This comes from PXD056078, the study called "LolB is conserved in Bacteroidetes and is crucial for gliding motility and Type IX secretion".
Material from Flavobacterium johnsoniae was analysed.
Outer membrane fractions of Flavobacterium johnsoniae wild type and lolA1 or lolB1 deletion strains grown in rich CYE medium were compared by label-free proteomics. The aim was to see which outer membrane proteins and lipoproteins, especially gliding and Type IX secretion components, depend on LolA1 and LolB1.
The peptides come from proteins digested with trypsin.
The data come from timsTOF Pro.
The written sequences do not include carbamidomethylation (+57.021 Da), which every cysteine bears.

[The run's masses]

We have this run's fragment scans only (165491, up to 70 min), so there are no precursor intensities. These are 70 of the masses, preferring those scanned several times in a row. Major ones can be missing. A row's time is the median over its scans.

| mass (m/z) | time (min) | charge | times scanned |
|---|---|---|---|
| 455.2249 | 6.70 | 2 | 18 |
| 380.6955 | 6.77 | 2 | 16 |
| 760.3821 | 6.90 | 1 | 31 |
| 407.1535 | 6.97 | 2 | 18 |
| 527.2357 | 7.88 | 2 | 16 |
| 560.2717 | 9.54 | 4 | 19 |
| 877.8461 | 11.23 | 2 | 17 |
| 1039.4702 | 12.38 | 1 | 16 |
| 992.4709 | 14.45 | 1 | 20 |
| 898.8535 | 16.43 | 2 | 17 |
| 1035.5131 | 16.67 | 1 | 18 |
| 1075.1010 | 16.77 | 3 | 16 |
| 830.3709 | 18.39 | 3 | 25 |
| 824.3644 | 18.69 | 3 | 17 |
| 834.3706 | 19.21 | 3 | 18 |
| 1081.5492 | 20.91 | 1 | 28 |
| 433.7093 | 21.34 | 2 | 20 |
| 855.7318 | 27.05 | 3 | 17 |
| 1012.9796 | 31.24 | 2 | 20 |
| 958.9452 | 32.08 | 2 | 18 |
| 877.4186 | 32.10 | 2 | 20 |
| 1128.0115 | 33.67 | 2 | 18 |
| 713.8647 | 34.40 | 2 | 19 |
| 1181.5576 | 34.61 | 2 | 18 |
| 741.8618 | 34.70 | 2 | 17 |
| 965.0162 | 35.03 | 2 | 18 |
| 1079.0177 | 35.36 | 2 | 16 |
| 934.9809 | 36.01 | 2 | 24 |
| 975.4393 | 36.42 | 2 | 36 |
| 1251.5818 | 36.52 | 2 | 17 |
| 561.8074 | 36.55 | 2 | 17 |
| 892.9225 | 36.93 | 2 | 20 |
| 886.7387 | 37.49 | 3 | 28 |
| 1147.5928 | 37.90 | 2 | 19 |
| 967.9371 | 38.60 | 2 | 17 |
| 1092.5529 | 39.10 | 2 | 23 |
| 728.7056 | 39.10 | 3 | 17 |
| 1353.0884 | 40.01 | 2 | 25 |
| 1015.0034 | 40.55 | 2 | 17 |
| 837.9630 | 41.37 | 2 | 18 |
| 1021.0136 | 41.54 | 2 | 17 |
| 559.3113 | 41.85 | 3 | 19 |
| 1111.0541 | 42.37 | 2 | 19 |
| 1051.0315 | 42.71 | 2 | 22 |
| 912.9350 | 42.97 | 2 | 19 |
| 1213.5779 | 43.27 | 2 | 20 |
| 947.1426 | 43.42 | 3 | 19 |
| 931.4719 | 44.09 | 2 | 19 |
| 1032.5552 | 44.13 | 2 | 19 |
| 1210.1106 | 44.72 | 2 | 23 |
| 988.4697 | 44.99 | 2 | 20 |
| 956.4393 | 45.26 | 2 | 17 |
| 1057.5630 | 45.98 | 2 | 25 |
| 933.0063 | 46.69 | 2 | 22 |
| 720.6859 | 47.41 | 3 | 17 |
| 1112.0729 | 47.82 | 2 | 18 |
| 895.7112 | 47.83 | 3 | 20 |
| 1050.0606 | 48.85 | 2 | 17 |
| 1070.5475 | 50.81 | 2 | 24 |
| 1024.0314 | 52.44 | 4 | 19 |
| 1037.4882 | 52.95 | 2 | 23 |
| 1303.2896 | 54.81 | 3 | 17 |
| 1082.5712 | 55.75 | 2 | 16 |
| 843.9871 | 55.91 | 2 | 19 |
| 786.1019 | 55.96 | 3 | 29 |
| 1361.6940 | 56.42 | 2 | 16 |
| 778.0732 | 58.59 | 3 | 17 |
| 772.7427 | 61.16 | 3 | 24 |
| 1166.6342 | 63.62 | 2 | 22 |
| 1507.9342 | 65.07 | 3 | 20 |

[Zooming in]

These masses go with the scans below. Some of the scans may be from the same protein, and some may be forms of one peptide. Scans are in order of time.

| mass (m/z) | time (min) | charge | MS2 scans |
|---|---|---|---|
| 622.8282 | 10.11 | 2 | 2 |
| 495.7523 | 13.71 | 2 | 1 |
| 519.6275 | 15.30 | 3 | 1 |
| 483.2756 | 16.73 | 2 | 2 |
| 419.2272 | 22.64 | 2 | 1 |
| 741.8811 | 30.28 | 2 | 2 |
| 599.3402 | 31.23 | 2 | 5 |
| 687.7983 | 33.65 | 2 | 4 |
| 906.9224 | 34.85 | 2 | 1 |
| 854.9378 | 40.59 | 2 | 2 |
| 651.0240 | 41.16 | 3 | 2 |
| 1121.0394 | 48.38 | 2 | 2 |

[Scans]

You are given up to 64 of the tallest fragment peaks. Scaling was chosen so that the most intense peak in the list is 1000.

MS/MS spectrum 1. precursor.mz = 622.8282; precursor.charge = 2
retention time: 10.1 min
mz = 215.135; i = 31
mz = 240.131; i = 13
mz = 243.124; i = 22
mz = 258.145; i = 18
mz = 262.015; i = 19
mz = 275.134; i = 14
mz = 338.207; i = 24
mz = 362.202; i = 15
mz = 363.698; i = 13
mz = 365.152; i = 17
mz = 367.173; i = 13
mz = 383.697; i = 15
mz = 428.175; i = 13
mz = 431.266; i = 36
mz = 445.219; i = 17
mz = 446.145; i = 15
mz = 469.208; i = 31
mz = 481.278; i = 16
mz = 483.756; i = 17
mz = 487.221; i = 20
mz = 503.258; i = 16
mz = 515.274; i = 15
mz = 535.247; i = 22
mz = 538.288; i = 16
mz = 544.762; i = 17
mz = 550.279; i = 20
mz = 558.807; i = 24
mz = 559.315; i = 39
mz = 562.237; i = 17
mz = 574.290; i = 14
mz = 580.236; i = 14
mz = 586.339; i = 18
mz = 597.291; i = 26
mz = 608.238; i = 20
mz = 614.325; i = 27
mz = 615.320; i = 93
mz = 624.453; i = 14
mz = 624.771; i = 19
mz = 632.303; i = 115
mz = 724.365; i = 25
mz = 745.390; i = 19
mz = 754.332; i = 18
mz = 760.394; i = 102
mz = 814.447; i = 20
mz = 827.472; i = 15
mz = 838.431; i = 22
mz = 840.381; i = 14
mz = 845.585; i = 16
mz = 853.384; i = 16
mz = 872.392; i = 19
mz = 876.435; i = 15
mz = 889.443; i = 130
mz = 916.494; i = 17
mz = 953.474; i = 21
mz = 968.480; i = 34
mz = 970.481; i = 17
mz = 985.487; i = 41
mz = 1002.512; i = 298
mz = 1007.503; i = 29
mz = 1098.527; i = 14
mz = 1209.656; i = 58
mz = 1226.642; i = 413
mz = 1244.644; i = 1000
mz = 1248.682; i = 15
First choice: EILEKENNQK - near certain, 99%
Source protein: 2TM domain-containing protein (SAMN05444388_102487, A0A1M6WWH5)
Interpreted peaks: parent+ = 1244.644; y8+ = 1002.512; y7+ = 889.443; y5+ = 632.303; y6+ = 760.394; y8-NH3+ = 985.487; a2+ = 215.135; parent-NH3++ = 614.325; b3-H2O+ = 338.207; b7-H2O+ = 838.431; b8-NH3+ = 953.474; y2-NH3+ = 258.145; b8+ = 970.481; y7++ = 445.219; y4+ = 503.258; b9+ = 1098.527

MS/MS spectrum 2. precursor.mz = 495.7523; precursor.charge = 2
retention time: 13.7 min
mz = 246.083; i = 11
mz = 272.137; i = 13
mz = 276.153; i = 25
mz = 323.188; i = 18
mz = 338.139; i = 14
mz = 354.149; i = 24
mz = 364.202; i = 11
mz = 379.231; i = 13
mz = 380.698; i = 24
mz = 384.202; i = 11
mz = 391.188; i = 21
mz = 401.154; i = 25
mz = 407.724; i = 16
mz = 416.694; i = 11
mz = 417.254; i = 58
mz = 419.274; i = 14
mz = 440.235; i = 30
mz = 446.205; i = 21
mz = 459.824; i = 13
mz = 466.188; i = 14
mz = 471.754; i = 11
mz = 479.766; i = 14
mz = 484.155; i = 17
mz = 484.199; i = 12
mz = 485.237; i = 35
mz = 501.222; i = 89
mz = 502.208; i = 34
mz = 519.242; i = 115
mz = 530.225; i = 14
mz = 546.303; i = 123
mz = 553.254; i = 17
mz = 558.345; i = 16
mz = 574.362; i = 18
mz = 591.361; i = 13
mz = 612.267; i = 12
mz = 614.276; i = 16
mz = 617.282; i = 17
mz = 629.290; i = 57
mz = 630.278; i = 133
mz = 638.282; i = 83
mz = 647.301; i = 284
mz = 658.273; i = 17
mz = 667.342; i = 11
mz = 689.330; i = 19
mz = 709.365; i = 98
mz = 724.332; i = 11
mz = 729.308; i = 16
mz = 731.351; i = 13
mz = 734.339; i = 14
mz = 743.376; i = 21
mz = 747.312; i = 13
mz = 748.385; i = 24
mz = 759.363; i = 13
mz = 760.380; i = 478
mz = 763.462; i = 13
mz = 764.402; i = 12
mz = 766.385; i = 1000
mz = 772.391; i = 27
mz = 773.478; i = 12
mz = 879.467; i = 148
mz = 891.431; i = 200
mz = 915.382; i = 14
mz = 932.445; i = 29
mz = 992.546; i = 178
First choice: VMIQQDEK - near certain, 99%
Source protein: 2TM domain-containing protein (SAMN05444388_102487, A0A1M6WWH5)
Interpreted peaks: y6+ = 760.380; y5+ = 647.301; y7+ = 891.431; y5-NH3+ = 630.278; y4+ = 519.242; y4-H2O+ = 501.222; y5-H2O+ = 629.290; int(IQQD) = 485.237; y4-NH3+ = 502.208; y2+ = 276.153; y6++ = 380.698; y3+ = 391.188

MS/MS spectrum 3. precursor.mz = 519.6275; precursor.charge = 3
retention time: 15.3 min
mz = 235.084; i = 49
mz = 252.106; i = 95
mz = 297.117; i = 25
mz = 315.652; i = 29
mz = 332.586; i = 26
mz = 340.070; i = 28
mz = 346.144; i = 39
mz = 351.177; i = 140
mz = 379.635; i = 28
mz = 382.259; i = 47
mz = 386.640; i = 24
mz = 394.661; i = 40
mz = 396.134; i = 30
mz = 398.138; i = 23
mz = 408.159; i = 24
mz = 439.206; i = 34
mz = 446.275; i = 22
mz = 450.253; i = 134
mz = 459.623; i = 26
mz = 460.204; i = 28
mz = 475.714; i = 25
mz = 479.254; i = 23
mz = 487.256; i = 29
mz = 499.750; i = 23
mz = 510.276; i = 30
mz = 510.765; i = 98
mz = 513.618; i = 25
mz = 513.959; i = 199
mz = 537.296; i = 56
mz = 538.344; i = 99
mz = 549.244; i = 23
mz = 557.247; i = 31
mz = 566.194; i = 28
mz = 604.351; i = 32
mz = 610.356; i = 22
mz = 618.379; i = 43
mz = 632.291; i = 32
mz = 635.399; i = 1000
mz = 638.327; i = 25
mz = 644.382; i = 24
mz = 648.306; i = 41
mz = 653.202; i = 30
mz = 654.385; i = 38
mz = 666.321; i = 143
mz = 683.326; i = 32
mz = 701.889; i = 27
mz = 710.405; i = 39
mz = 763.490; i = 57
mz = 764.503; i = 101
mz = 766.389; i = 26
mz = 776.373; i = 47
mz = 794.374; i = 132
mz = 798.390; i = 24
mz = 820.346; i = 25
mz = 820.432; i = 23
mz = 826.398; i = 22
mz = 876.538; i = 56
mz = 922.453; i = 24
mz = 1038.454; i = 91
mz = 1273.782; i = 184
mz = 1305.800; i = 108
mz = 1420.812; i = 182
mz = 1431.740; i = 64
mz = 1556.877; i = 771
First choice: HNVVSEQKPLHIR - near certain, 99%
Source protein: 2TM domain-containing protein (SAMN05444388_102487, A0A1M6WWH5)
Interpreted peaks: y5+ = 635.399; parent-NH3+++ = 513.959; b6+ = 666.321; b3+ = 351.177; b4+ = 450.253; b7+ = 794.374; y4+ = 538.344; b2+ = 252.106; y6+ = 763.490; b2-NH3+ = 235.084; b7-H2O+ = 776.373; y5-NH3+ = 618.379; b6-H2O+ = 648.306; y12++ = 710.405; b9++ = 510.276; y12-NH3++ = 701.889; parent-H2O+++ = 513.618; a6+ = 638.327; y11-H2O++ = 644.382; y7++ = 446.275

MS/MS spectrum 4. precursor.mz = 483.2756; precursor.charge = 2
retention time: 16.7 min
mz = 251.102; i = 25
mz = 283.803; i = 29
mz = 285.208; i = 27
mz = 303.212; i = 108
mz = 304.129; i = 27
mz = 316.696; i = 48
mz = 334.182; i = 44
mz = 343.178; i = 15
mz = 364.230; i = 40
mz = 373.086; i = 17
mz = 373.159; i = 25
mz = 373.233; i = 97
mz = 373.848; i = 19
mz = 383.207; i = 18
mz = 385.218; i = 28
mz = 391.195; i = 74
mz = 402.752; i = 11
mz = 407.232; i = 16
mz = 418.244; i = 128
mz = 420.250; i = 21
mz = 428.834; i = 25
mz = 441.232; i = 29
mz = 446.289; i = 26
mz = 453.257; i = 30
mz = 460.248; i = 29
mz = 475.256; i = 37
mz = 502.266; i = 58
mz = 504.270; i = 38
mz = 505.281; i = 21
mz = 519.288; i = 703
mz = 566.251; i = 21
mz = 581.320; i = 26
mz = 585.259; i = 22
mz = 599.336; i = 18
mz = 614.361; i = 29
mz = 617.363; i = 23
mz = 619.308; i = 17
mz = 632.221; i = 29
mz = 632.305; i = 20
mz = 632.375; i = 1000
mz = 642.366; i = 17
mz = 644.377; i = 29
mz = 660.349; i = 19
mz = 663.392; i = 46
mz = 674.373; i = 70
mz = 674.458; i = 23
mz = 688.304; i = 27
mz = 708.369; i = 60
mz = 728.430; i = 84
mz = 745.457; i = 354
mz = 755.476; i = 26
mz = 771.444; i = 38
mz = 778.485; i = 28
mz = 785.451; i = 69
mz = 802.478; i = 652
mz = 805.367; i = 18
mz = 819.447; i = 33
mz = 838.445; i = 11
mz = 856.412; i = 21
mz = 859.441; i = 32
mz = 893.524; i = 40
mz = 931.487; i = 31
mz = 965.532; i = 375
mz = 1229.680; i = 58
First choice: YGIITDRK - near certain, 99%
Source protein: 2TM domain-containing protein (SAMN05444388_102487, A0A1M6WWH5)
Interpreted peaks: y5+ = 632.375; y4+ = 519.288; y7+ = 802.478; y6+ = 745.457; y3+ = 418.244; y2+ = 303.212; y6++ = 373.233; y6-NH3+ = 728.430; y7-NH3+ = 785.451; y4-NH3+ = 502.266; y5++ = 316.696; b3+ = 334.182; y6-H2O++ = 364.230; b7+ = 819.447; y5-H2O+ = 614.361

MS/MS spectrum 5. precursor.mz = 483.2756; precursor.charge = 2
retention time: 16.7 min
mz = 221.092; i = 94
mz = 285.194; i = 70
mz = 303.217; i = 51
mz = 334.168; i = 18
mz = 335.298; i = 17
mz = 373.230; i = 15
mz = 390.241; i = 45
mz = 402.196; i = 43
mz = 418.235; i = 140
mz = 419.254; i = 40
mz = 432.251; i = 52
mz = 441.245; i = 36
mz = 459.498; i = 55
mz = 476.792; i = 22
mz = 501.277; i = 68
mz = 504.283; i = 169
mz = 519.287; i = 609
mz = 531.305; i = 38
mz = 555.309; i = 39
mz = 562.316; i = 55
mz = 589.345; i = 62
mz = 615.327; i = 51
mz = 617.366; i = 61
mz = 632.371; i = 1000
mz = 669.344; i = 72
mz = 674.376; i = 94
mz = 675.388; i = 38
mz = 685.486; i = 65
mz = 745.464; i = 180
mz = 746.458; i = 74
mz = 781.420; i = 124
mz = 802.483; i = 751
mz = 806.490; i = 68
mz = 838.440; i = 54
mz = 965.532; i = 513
Same precursor as scan 4 and at about the same time. Shared peaks include that scan's y2+, y3+, y4+, y5+, y6+, y6++ and y7+.
First choice: YGIITDRK - near certain, 99%
Source protein: 2TM domain-containing protein (SAMN05444388_102487, A0A1M6WWH5)
Interpreted peaks: y5+ = 632.371; y7+ = 802.483; y4+ = 519.287; y6+ = 745.464; y3+ = 418.235; b2+ = 221.092; y4-H2O+ = 501.277; y2+ = 303.217; y6++ = 373.230

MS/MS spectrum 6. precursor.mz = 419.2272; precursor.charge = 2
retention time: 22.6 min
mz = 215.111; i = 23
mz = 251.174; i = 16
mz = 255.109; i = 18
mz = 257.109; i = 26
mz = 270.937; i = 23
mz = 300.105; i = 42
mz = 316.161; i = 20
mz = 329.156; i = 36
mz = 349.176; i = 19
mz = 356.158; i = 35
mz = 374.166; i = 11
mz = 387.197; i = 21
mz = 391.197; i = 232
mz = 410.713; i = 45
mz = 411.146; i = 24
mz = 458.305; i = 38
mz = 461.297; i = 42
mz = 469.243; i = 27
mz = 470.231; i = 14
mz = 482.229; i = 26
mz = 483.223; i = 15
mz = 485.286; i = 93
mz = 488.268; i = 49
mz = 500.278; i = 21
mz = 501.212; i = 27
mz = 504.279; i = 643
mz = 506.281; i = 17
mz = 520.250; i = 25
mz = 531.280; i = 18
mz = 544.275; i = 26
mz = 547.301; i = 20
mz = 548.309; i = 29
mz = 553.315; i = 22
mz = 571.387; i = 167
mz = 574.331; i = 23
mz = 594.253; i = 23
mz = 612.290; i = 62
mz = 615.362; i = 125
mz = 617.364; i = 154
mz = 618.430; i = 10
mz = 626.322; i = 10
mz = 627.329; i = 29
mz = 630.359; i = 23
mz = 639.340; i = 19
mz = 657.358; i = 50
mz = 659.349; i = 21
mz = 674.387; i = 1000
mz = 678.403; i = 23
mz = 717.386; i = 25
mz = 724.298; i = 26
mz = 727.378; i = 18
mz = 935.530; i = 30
Against scan 4, the neutral mass is about 128.10 Da lighter. Shifted by that mass: scan 4's y4+ to 391.197 (y3+ here), y5+ to 504.279 (y4+ here), y6+ to 617.364 (y5+ here), y7+ to 674.387 (y6+ here).
First choice: YGIITDR - near certain, 99%
Source protein: 2TM domain-containing protein (SAMN05444388_102487, A0A1M6WWH5)
Interpreted peaks: y6+ = 674.387; y4+ = 504.279; y3+ = 391.197; y5+ = 617.364; y6-NH3+ = 657.358; parent-NH3++ = 410.713; b5+ = 548.309; y3-NH3+ = 374.166

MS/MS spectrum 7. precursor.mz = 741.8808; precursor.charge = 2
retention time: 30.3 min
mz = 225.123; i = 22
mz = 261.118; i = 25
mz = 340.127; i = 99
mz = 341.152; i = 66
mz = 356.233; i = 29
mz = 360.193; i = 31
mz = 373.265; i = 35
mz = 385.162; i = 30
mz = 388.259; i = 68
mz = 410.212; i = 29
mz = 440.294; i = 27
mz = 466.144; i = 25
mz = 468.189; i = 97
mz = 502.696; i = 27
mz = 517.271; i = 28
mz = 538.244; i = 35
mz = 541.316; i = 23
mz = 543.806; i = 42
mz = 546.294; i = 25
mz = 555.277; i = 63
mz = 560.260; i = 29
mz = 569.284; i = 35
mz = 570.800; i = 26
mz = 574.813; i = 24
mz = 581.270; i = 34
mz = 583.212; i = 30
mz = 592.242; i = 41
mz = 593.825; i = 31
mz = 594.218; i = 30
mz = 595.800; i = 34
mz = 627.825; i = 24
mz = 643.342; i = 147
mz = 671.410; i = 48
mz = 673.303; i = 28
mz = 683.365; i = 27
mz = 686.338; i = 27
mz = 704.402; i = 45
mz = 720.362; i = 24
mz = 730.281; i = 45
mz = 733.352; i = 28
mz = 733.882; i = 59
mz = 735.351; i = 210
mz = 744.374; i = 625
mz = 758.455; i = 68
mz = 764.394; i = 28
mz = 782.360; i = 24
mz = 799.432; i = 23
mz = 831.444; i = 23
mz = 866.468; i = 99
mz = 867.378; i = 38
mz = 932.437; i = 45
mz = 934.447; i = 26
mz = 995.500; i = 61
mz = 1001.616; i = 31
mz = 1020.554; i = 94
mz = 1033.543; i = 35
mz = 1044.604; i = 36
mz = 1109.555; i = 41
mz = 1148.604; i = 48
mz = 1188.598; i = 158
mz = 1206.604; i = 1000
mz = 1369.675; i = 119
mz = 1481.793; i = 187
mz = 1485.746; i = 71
First choice: IYPNEYSVEIQK - near certain, 99%
Source protein: Membrane protein (SAMN05444388_105214, A0A1M5P2P8)
Interpreted peaks: y10+ = 1206.604; y10-H2O+ = 1188.598; y11+ = 1369.675; y7+ = 866.468; y3+ = 388.259; y9++ = 555.277; y8+ = 995.500; y9+ = 1109.555; b7+ = 867.378; parent-NH3++ = 733.352

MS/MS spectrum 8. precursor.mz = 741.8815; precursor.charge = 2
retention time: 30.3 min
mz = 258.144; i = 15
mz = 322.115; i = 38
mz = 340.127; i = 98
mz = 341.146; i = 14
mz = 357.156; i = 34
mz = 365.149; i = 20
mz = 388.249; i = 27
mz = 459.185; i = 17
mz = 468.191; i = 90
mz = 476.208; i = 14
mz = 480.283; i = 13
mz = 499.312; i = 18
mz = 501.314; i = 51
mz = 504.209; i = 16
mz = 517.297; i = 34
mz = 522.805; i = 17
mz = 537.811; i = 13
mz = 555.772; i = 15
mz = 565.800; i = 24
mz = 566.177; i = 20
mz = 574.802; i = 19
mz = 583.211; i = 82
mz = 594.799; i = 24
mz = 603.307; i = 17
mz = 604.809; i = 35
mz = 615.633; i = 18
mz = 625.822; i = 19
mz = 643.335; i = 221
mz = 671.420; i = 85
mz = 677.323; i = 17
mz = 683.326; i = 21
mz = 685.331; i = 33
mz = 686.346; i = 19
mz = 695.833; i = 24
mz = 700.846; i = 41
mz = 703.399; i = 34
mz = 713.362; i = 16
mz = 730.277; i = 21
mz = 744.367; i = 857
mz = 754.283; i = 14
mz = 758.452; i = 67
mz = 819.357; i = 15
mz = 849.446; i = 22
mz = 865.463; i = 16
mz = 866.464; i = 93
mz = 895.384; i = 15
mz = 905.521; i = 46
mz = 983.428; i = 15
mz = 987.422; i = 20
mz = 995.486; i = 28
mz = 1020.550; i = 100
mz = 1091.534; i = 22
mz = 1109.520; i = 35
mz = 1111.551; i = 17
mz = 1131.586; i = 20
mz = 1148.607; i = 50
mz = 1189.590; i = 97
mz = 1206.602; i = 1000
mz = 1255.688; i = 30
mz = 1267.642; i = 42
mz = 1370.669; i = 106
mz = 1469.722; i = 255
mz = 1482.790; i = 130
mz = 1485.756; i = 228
The same precursor as scan 7 and at about the same time. The peaks in common include scan 7's y3+, y7+, y8+ and y10+.
First choice: IYPNEYSVEIQK - near certain, 99%
Source protein: Membrane protein (SAMN05444388_105214, A0A1M5P2P8)
Interpreted peaks: y10+ = 1206.602; y10-NH3+ = 1189.590; y7+ = 866.464; y4+ = 517.297; y6+ = 703.399; y11++ = 685.331; y8+ = 995.486; y3+ = 388.249; y10-H2O++ = 594.799; y7-NH3+ = 849.446; y9-H2O+ = 1091.534; int(YPNE) = 504.209; y2-NH3+ = 258.144; int(PNE) = 341.146

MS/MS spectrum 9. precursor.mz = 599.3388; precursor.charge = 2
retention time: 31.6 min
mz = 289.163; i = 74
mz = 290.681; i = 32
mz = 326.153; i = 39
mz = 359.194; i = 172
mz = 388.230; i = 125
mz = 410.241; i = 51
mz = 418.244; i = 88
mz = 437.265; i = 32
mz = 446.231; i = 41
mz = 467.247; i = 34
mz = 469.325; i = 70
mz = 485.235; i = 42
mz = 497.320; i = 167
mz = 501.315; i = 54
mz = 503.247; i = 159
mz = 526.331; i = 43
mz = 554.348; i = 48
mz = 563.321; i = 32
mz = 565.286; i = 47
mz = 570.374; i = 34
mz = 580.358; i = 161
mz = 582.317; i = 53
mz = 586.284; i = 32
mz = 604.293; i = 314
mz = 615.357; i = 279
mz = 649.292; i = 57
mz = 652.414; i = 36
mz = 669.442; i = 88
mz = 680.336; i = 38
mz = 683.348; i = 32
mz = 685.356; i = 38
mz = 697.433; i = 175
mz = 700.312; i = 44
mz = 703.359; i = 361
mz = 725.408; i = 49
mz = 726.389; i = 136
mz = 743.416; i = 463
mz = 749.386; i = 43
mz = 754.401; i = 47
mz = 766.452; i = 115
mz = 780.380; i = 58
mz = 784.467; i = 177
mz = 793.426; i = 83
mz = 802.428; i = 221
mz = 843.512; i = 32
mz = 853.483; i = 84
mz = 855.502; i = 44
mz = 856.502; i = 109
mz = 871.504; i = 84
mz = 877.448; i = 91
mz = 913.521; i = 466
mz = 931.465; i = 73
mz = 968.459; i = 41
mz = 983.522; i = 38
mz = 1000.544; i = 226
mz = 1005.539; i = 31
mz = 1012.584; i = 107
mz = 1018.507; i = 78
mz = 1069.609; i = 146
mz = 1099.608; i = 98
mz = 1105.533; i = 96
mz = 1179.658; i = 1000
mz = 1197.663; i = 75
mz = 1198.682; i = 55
First choice: QGVGLQNIVNR - near certain, 99%
Source protein: 2TM domain-containing protein (SAMN05444388_102487, A0A1M6WWH5)
Interpreted peaks: y8+ = 913.521; y6+ = 743.416; y5+ = 615.357; y10+ = 1069.609; y6-NH3+ = 726.389; y3+ = 388.230; y7+ = 856.502; y9+ = 1012.584; b8-NH3+ = 793.426; parent+ = 1197.663; y2+ = 289.163; y4+ = 501.315; b7-NH3+ = 680.336; b10-H2O+ = 1005.539

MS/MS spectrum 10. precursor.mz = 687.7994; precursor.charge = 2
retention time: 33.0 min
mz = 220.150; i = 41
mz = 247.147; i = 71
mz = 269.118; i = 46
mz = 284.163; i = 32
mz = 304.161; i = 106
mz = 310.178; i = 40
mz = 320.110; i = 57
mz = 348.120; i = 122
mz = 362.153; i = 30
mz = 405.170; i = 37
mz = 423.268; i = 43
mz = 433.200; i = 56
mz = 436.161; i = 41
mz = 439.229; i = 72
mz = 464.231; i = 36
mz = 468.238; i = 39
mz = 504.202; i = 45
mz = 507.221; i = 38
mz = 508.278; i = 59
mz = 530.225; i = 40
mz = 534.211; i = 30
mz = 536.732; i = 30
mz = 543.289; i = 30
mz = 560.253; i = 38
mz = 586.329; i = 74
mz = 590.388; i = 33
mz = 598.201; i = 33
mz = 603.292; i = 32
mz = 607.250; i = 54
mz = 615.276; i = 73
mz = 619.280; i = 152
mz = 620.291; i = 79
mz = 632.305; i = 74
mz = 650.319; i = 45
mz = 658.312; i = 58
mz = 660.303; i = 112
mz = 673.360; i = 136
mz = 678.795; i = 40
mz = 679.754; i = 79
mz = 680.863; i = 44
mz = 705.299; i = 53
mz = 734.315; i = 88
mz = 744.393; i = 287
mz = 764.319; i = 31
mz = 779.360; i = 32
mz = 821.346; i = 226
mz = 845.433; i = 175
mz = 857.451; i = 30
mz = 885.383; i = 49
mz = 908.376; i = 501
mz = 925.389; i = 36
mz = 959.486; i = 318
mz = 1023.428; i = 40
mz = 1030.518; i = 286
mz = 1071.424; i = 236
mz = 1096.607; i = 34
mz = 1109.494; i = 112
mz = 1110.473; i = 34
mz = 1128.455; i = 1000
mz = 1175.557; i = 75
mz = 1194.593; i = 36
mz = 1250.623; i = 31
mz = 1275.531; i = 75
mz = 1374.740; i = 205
First choice: VFGYSSDWEER - near certain, 99%
Source protein: 2TM domain-containing protein (SAMN05444388_102487, A0A1M6WWH5)
Interpreted peaks: y9+ = 1128.455; y7+ = 908.376; b9+ = 1071.424; y6+ = 821.346; y4+ = 619.280; b3+ = 304.161; y5+ = 734.315; y10+ = 1275.531; b2+ = 247.147; y3+ = 433.200; parent-H2O++ = 678.795

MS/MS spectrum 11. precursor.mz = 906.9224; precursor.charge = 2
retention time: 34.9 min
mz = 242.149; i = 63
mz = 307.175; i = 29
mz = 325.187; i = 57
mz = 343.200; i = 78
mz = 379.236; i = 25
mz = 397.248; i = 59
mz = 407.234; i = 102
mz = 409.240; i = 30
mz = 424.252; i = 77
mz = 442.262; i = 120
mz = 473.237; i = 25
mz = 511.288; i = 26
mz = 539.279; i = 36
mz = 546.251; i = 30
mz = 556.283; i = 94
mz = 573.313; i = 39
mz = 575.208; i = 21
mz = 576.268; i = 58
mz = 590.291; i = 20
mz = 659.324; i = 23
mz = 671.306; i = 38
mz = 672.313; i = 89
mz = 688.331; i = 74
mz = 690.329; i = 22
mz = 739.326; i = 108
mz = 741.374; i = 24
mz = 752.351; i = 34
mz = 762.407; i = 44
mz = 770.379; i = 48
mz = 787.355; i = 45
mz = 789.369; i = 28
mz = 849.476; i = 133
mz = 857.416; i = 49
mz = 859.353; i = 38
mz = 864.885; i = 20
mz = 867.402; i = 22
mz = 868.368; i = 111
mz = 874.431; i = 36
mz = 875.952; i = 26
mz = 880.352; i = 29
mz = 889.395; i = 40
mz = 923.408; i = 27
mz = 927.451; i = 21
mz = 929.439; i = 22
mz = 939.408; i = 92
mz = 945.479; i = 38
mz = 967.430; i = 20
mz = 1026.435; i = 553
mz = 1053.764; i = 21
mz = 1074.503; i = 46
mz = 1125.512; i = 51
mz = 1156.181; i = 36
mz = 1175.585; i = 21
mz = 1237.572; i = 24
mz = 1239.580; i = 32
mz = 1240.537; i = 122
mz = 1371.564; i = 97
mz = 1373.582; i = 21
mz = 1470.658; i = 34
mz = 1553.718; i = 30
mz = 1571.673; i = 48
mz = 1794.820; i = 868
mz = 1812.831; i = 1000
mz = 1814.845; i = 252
First choice: QITVMDVSAEYNDEAK - near certain, 99%
Source protein: 2TM domain-containing protein (SAMN05444388_102487, A0A1M6WWH5)
Interpreted peaks: parent+ = 1812.831; y9+ = 1026.435; y11+ = 1240.537; b4+ = 442.262; y7+ = 868.368; y6+ = 739.326; y12+ = 1371.564; b5-NH3+ = 556.283; y8+ = 939.408; b3+ = 343.200; b4-H2O+ = 424.252; b6+ = 688.331; b2+ = 242.149; y5+ = 576.268; b3-H2O+ = 325.187; y10+ = 1125.512; b8-NH3+ = 857.416; y14+ = 1571.673; b7-NH3+ = 770.379; b10+ = 1074.503; b5+ = 573.313; b6-NH3+ = 671.306; b9+ = 945.479; b8+ = 874.431; y13+ = 1470.658; b11+ = 1237.572; b9-H2O+ = 927.451

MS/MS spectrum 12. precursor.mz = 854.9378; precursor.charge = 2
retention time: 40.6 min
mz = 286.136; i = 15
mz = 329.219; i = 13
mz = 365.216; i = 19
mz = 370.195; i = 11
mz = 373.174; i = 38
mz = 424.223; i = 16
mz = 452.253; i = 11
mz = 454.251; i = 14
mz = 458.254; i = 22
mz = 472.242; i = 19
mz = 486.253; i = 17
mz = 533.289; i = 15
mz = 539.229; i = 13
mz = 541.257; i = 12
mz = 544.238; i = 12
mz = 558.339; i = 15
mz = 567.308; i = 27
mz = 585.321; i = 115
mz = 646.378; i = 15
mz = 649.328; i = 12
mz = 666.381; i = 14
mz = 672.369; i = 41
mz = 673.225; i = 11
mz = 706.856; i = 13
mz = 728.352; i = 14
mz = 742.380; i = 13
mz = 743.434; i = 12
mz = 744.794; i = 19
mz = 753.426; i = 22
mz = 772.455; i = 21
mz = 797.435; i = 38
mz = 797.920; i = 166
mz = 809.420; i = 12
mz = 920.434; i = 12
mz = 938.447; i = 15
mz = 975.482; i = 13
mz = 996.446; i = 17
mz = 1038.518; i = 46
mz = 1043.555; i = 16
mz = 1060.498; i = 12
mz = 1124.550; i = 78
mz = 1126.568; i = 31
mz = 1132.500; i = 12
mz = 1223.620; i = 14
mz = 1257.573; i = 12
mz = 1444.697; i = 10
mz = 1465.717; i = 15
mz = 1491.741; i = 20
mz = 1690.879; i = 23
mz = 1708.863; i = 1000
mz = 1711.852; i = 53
First choice: DKELVSVEDELSFAK - near certain, 99%
Source protein: 2TM domain-containing protein (SAMN05444388_102487, A0A1M6WWH5)
Interpreted peaks: parent+ = 1708.863; b5+ = 585.321; y10+ = 1124.550; b6+ = 672.369; b3+ = 373.174; y14++ = 797.435; b5-H2O+ = 567.308; b7-H2O+ = 753.426; b13+ = 1491.741; y3+ = 365.216; b4+ = 486.253; y13+ = 1465.717; y8+ = 938.447; y11+ = 1223.620; y8-H2O+ = 920.434; y7+ = 809.420; y4+ = 452.253

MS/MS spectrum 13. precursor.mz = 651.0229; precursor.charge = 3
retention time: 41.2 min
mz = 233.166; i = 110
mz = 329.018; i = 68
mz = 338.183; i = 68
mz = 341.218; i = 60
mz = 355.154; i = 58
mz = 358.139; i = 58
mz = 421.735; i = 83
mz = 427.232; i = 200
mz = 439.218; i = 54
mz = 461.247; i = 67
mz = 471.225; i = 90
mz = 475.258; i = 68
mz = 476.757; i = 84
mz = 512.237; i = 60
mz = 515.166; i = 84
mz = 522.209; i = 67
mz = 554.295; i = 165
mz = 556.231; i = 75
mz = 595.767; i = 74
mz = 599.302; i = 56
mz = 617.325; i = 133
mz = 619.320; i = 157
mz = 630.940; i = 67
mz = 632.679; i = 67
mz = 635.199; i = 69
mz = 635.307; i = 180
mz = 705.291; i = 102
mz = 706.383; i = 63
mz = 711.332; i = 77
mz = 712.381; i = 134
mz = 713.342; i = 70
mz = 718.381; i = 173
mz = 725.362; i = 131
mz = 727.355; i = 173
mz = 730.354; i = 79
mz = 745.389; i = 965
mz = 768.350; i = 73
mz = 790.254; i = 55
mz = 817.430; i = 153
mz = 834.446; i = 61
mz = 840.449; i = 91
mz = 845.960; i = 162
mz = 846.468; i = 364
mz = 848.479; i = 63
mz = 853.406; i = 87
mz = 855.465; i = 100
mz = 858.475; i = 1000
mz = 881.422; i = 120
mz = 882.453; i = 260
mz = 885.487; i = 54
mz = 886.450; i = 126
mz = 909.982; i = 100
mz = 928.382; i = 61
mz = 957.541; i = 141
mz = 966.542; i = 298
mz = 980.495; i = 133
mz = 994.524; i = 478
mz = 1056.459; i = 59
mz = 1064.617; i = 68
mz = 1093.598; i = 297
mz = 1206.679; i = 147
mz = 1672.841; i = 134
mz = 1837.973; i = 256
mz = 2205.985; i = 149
First choice: IFVDKDYLVIQNDLQK - near certain, 99%
Source protein: 2TM domain-containing protein (SAMN05444388_102487, A0A1M6WWH5)
Interpreted peaks: y7+ = 858.475; y6+ = 745.389; b8+ = 994.524; b9+ = 1093.598; y15+ = 1837.973; b6+ = 718.381; y14++ = 845.960; b10+ = 1206.679; y8+ = 957.541; y5+ = 617.325; a2+ = 233.166; int(IQND) = 471.225; b4+ = 475.258; int(VIQ) = 341.218; int(QND) = 358.139

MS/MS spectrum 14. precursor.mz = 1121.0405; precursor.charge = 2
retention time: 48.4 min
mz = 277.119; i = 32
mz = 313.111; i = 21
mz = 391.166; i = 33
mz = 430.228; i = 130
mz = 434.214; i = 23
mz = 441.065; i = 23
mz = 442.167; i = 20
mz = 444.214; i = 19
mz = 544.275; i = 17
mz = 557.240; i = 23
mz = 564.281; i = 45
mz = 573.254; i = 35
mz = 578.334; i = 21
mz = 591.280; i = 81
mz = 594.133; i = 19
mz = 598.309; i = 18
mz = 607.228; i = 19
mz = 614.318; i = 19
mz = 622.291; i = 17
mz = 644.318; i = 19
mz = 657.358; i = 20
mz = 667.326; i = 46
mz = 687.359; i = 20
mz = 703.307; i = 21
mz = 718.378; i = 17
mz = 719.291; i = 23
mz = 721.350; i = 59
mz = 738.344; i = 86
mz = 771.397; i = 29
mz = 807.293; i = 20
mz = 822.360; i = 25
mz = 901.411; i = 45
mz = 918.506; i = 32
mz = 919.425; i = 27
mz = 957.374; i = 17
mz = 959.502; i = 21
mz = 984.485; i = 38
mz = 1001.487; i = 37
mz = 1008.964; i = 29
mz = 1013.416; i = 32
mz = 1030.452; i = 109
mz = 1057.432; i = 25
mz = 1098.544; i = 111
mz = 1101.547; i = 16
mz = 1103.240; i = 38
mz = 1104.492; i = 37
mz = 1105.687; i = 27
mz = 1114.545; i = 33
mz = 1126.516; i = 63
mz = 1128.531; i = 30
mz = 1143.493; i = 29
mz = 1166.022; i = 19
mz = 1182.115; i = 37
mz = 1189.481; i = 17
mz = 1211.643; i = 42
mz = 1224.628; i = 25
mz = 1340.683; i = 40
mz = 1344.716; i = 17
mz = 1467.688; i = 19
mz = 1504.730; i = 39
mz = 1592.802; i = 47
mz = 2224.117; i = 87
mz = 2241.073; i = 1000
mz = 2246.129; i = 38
First choice: FENSLFYELPTENINPDAK - near certain, 99%
Source protein: 2TM domain-containing protein (SAMN05444388_102487, A0A1M6WWH5)
Interpreted peaks: parent+ = 2241.073; y4+ = 430.228; y10+ = 1098.544; b8+ = 1030.452; b6+ = 738.344; b5+ = 591.280; b9-NH3+ = 1126.516; b7+ = 901.411; y11+ = 1211.643; y12+ = 1340.683; y9+ = 1001.487; b3+ = 391.166; b8-NH3+ = 1013.416; b2+ = 277.119; y7+ = 771.397; y6+ = 657.358; y5+ = 544.275

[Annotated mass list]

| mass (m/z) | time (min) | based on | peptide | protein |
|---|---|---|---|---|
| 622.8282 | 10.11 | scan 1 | EILEKENNQK | 2TM domain-containing protein (A0A1M6WWH5) |
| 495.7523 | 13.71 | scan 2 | VMIQQDEK | 2TM domain-containing protein (A0A1M6WWH5) |
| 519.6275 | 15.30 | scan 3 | HNVVSEQKPLHIR | 2TM domain-containing protein (A0A1M6WWH5) |
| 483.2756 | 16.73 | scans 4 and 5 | YGIITDRK | 2TM domain-containing protein (A0A1M6WWH5) |
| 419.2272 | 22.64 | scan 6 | YGIITDR | 2TM domain-containing protein (A0A1M6WWH5) |
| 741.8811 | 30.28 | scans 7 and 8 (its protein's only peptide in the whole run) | IYPNEYSVEIQK | Membrane protein (A0A1M5P2P8) (rests on one peptide) |
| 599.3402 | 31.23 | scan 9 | QGVGLQNIVNR | 2TM domain-containing protein (A0A1M6WWH5) |
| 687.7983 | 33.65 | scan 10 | VFGYSSDWEER | 2TM domain-containing protein (A0A1M6WWH5) |
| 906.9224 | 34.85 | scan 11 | QITVMDVSAEYNDEAK | 2TM domain-containing protein (A0A1M6WWH5) |
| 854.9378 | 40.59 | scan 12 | DKELVSVEDELSFAK | 2TM domain-containing protein (A0A1M6WWH5) |
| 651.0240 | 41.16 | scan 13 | IFVDKDYLVIQNDLQK | 2TM domain-containing protein (A0A1M6WWH5) |
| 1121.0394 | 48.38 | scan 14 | FENSLFYELPTENINPDAK | 2TM domain-containing protein (A0A1M6WWH5) |

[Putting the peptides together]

- Scans 1, 2, 3, 4, 5, 6, 9, 10, 11, 12, 13 and 14: 11 peptides of 2TM domain-containing protein (SAMN05444388_102487, A0A1M6WWH5). These scans cover residues 211-225, 235-253, 269-297, 305-331, 343-358, 419-429 and 433-442 of its 445 residues.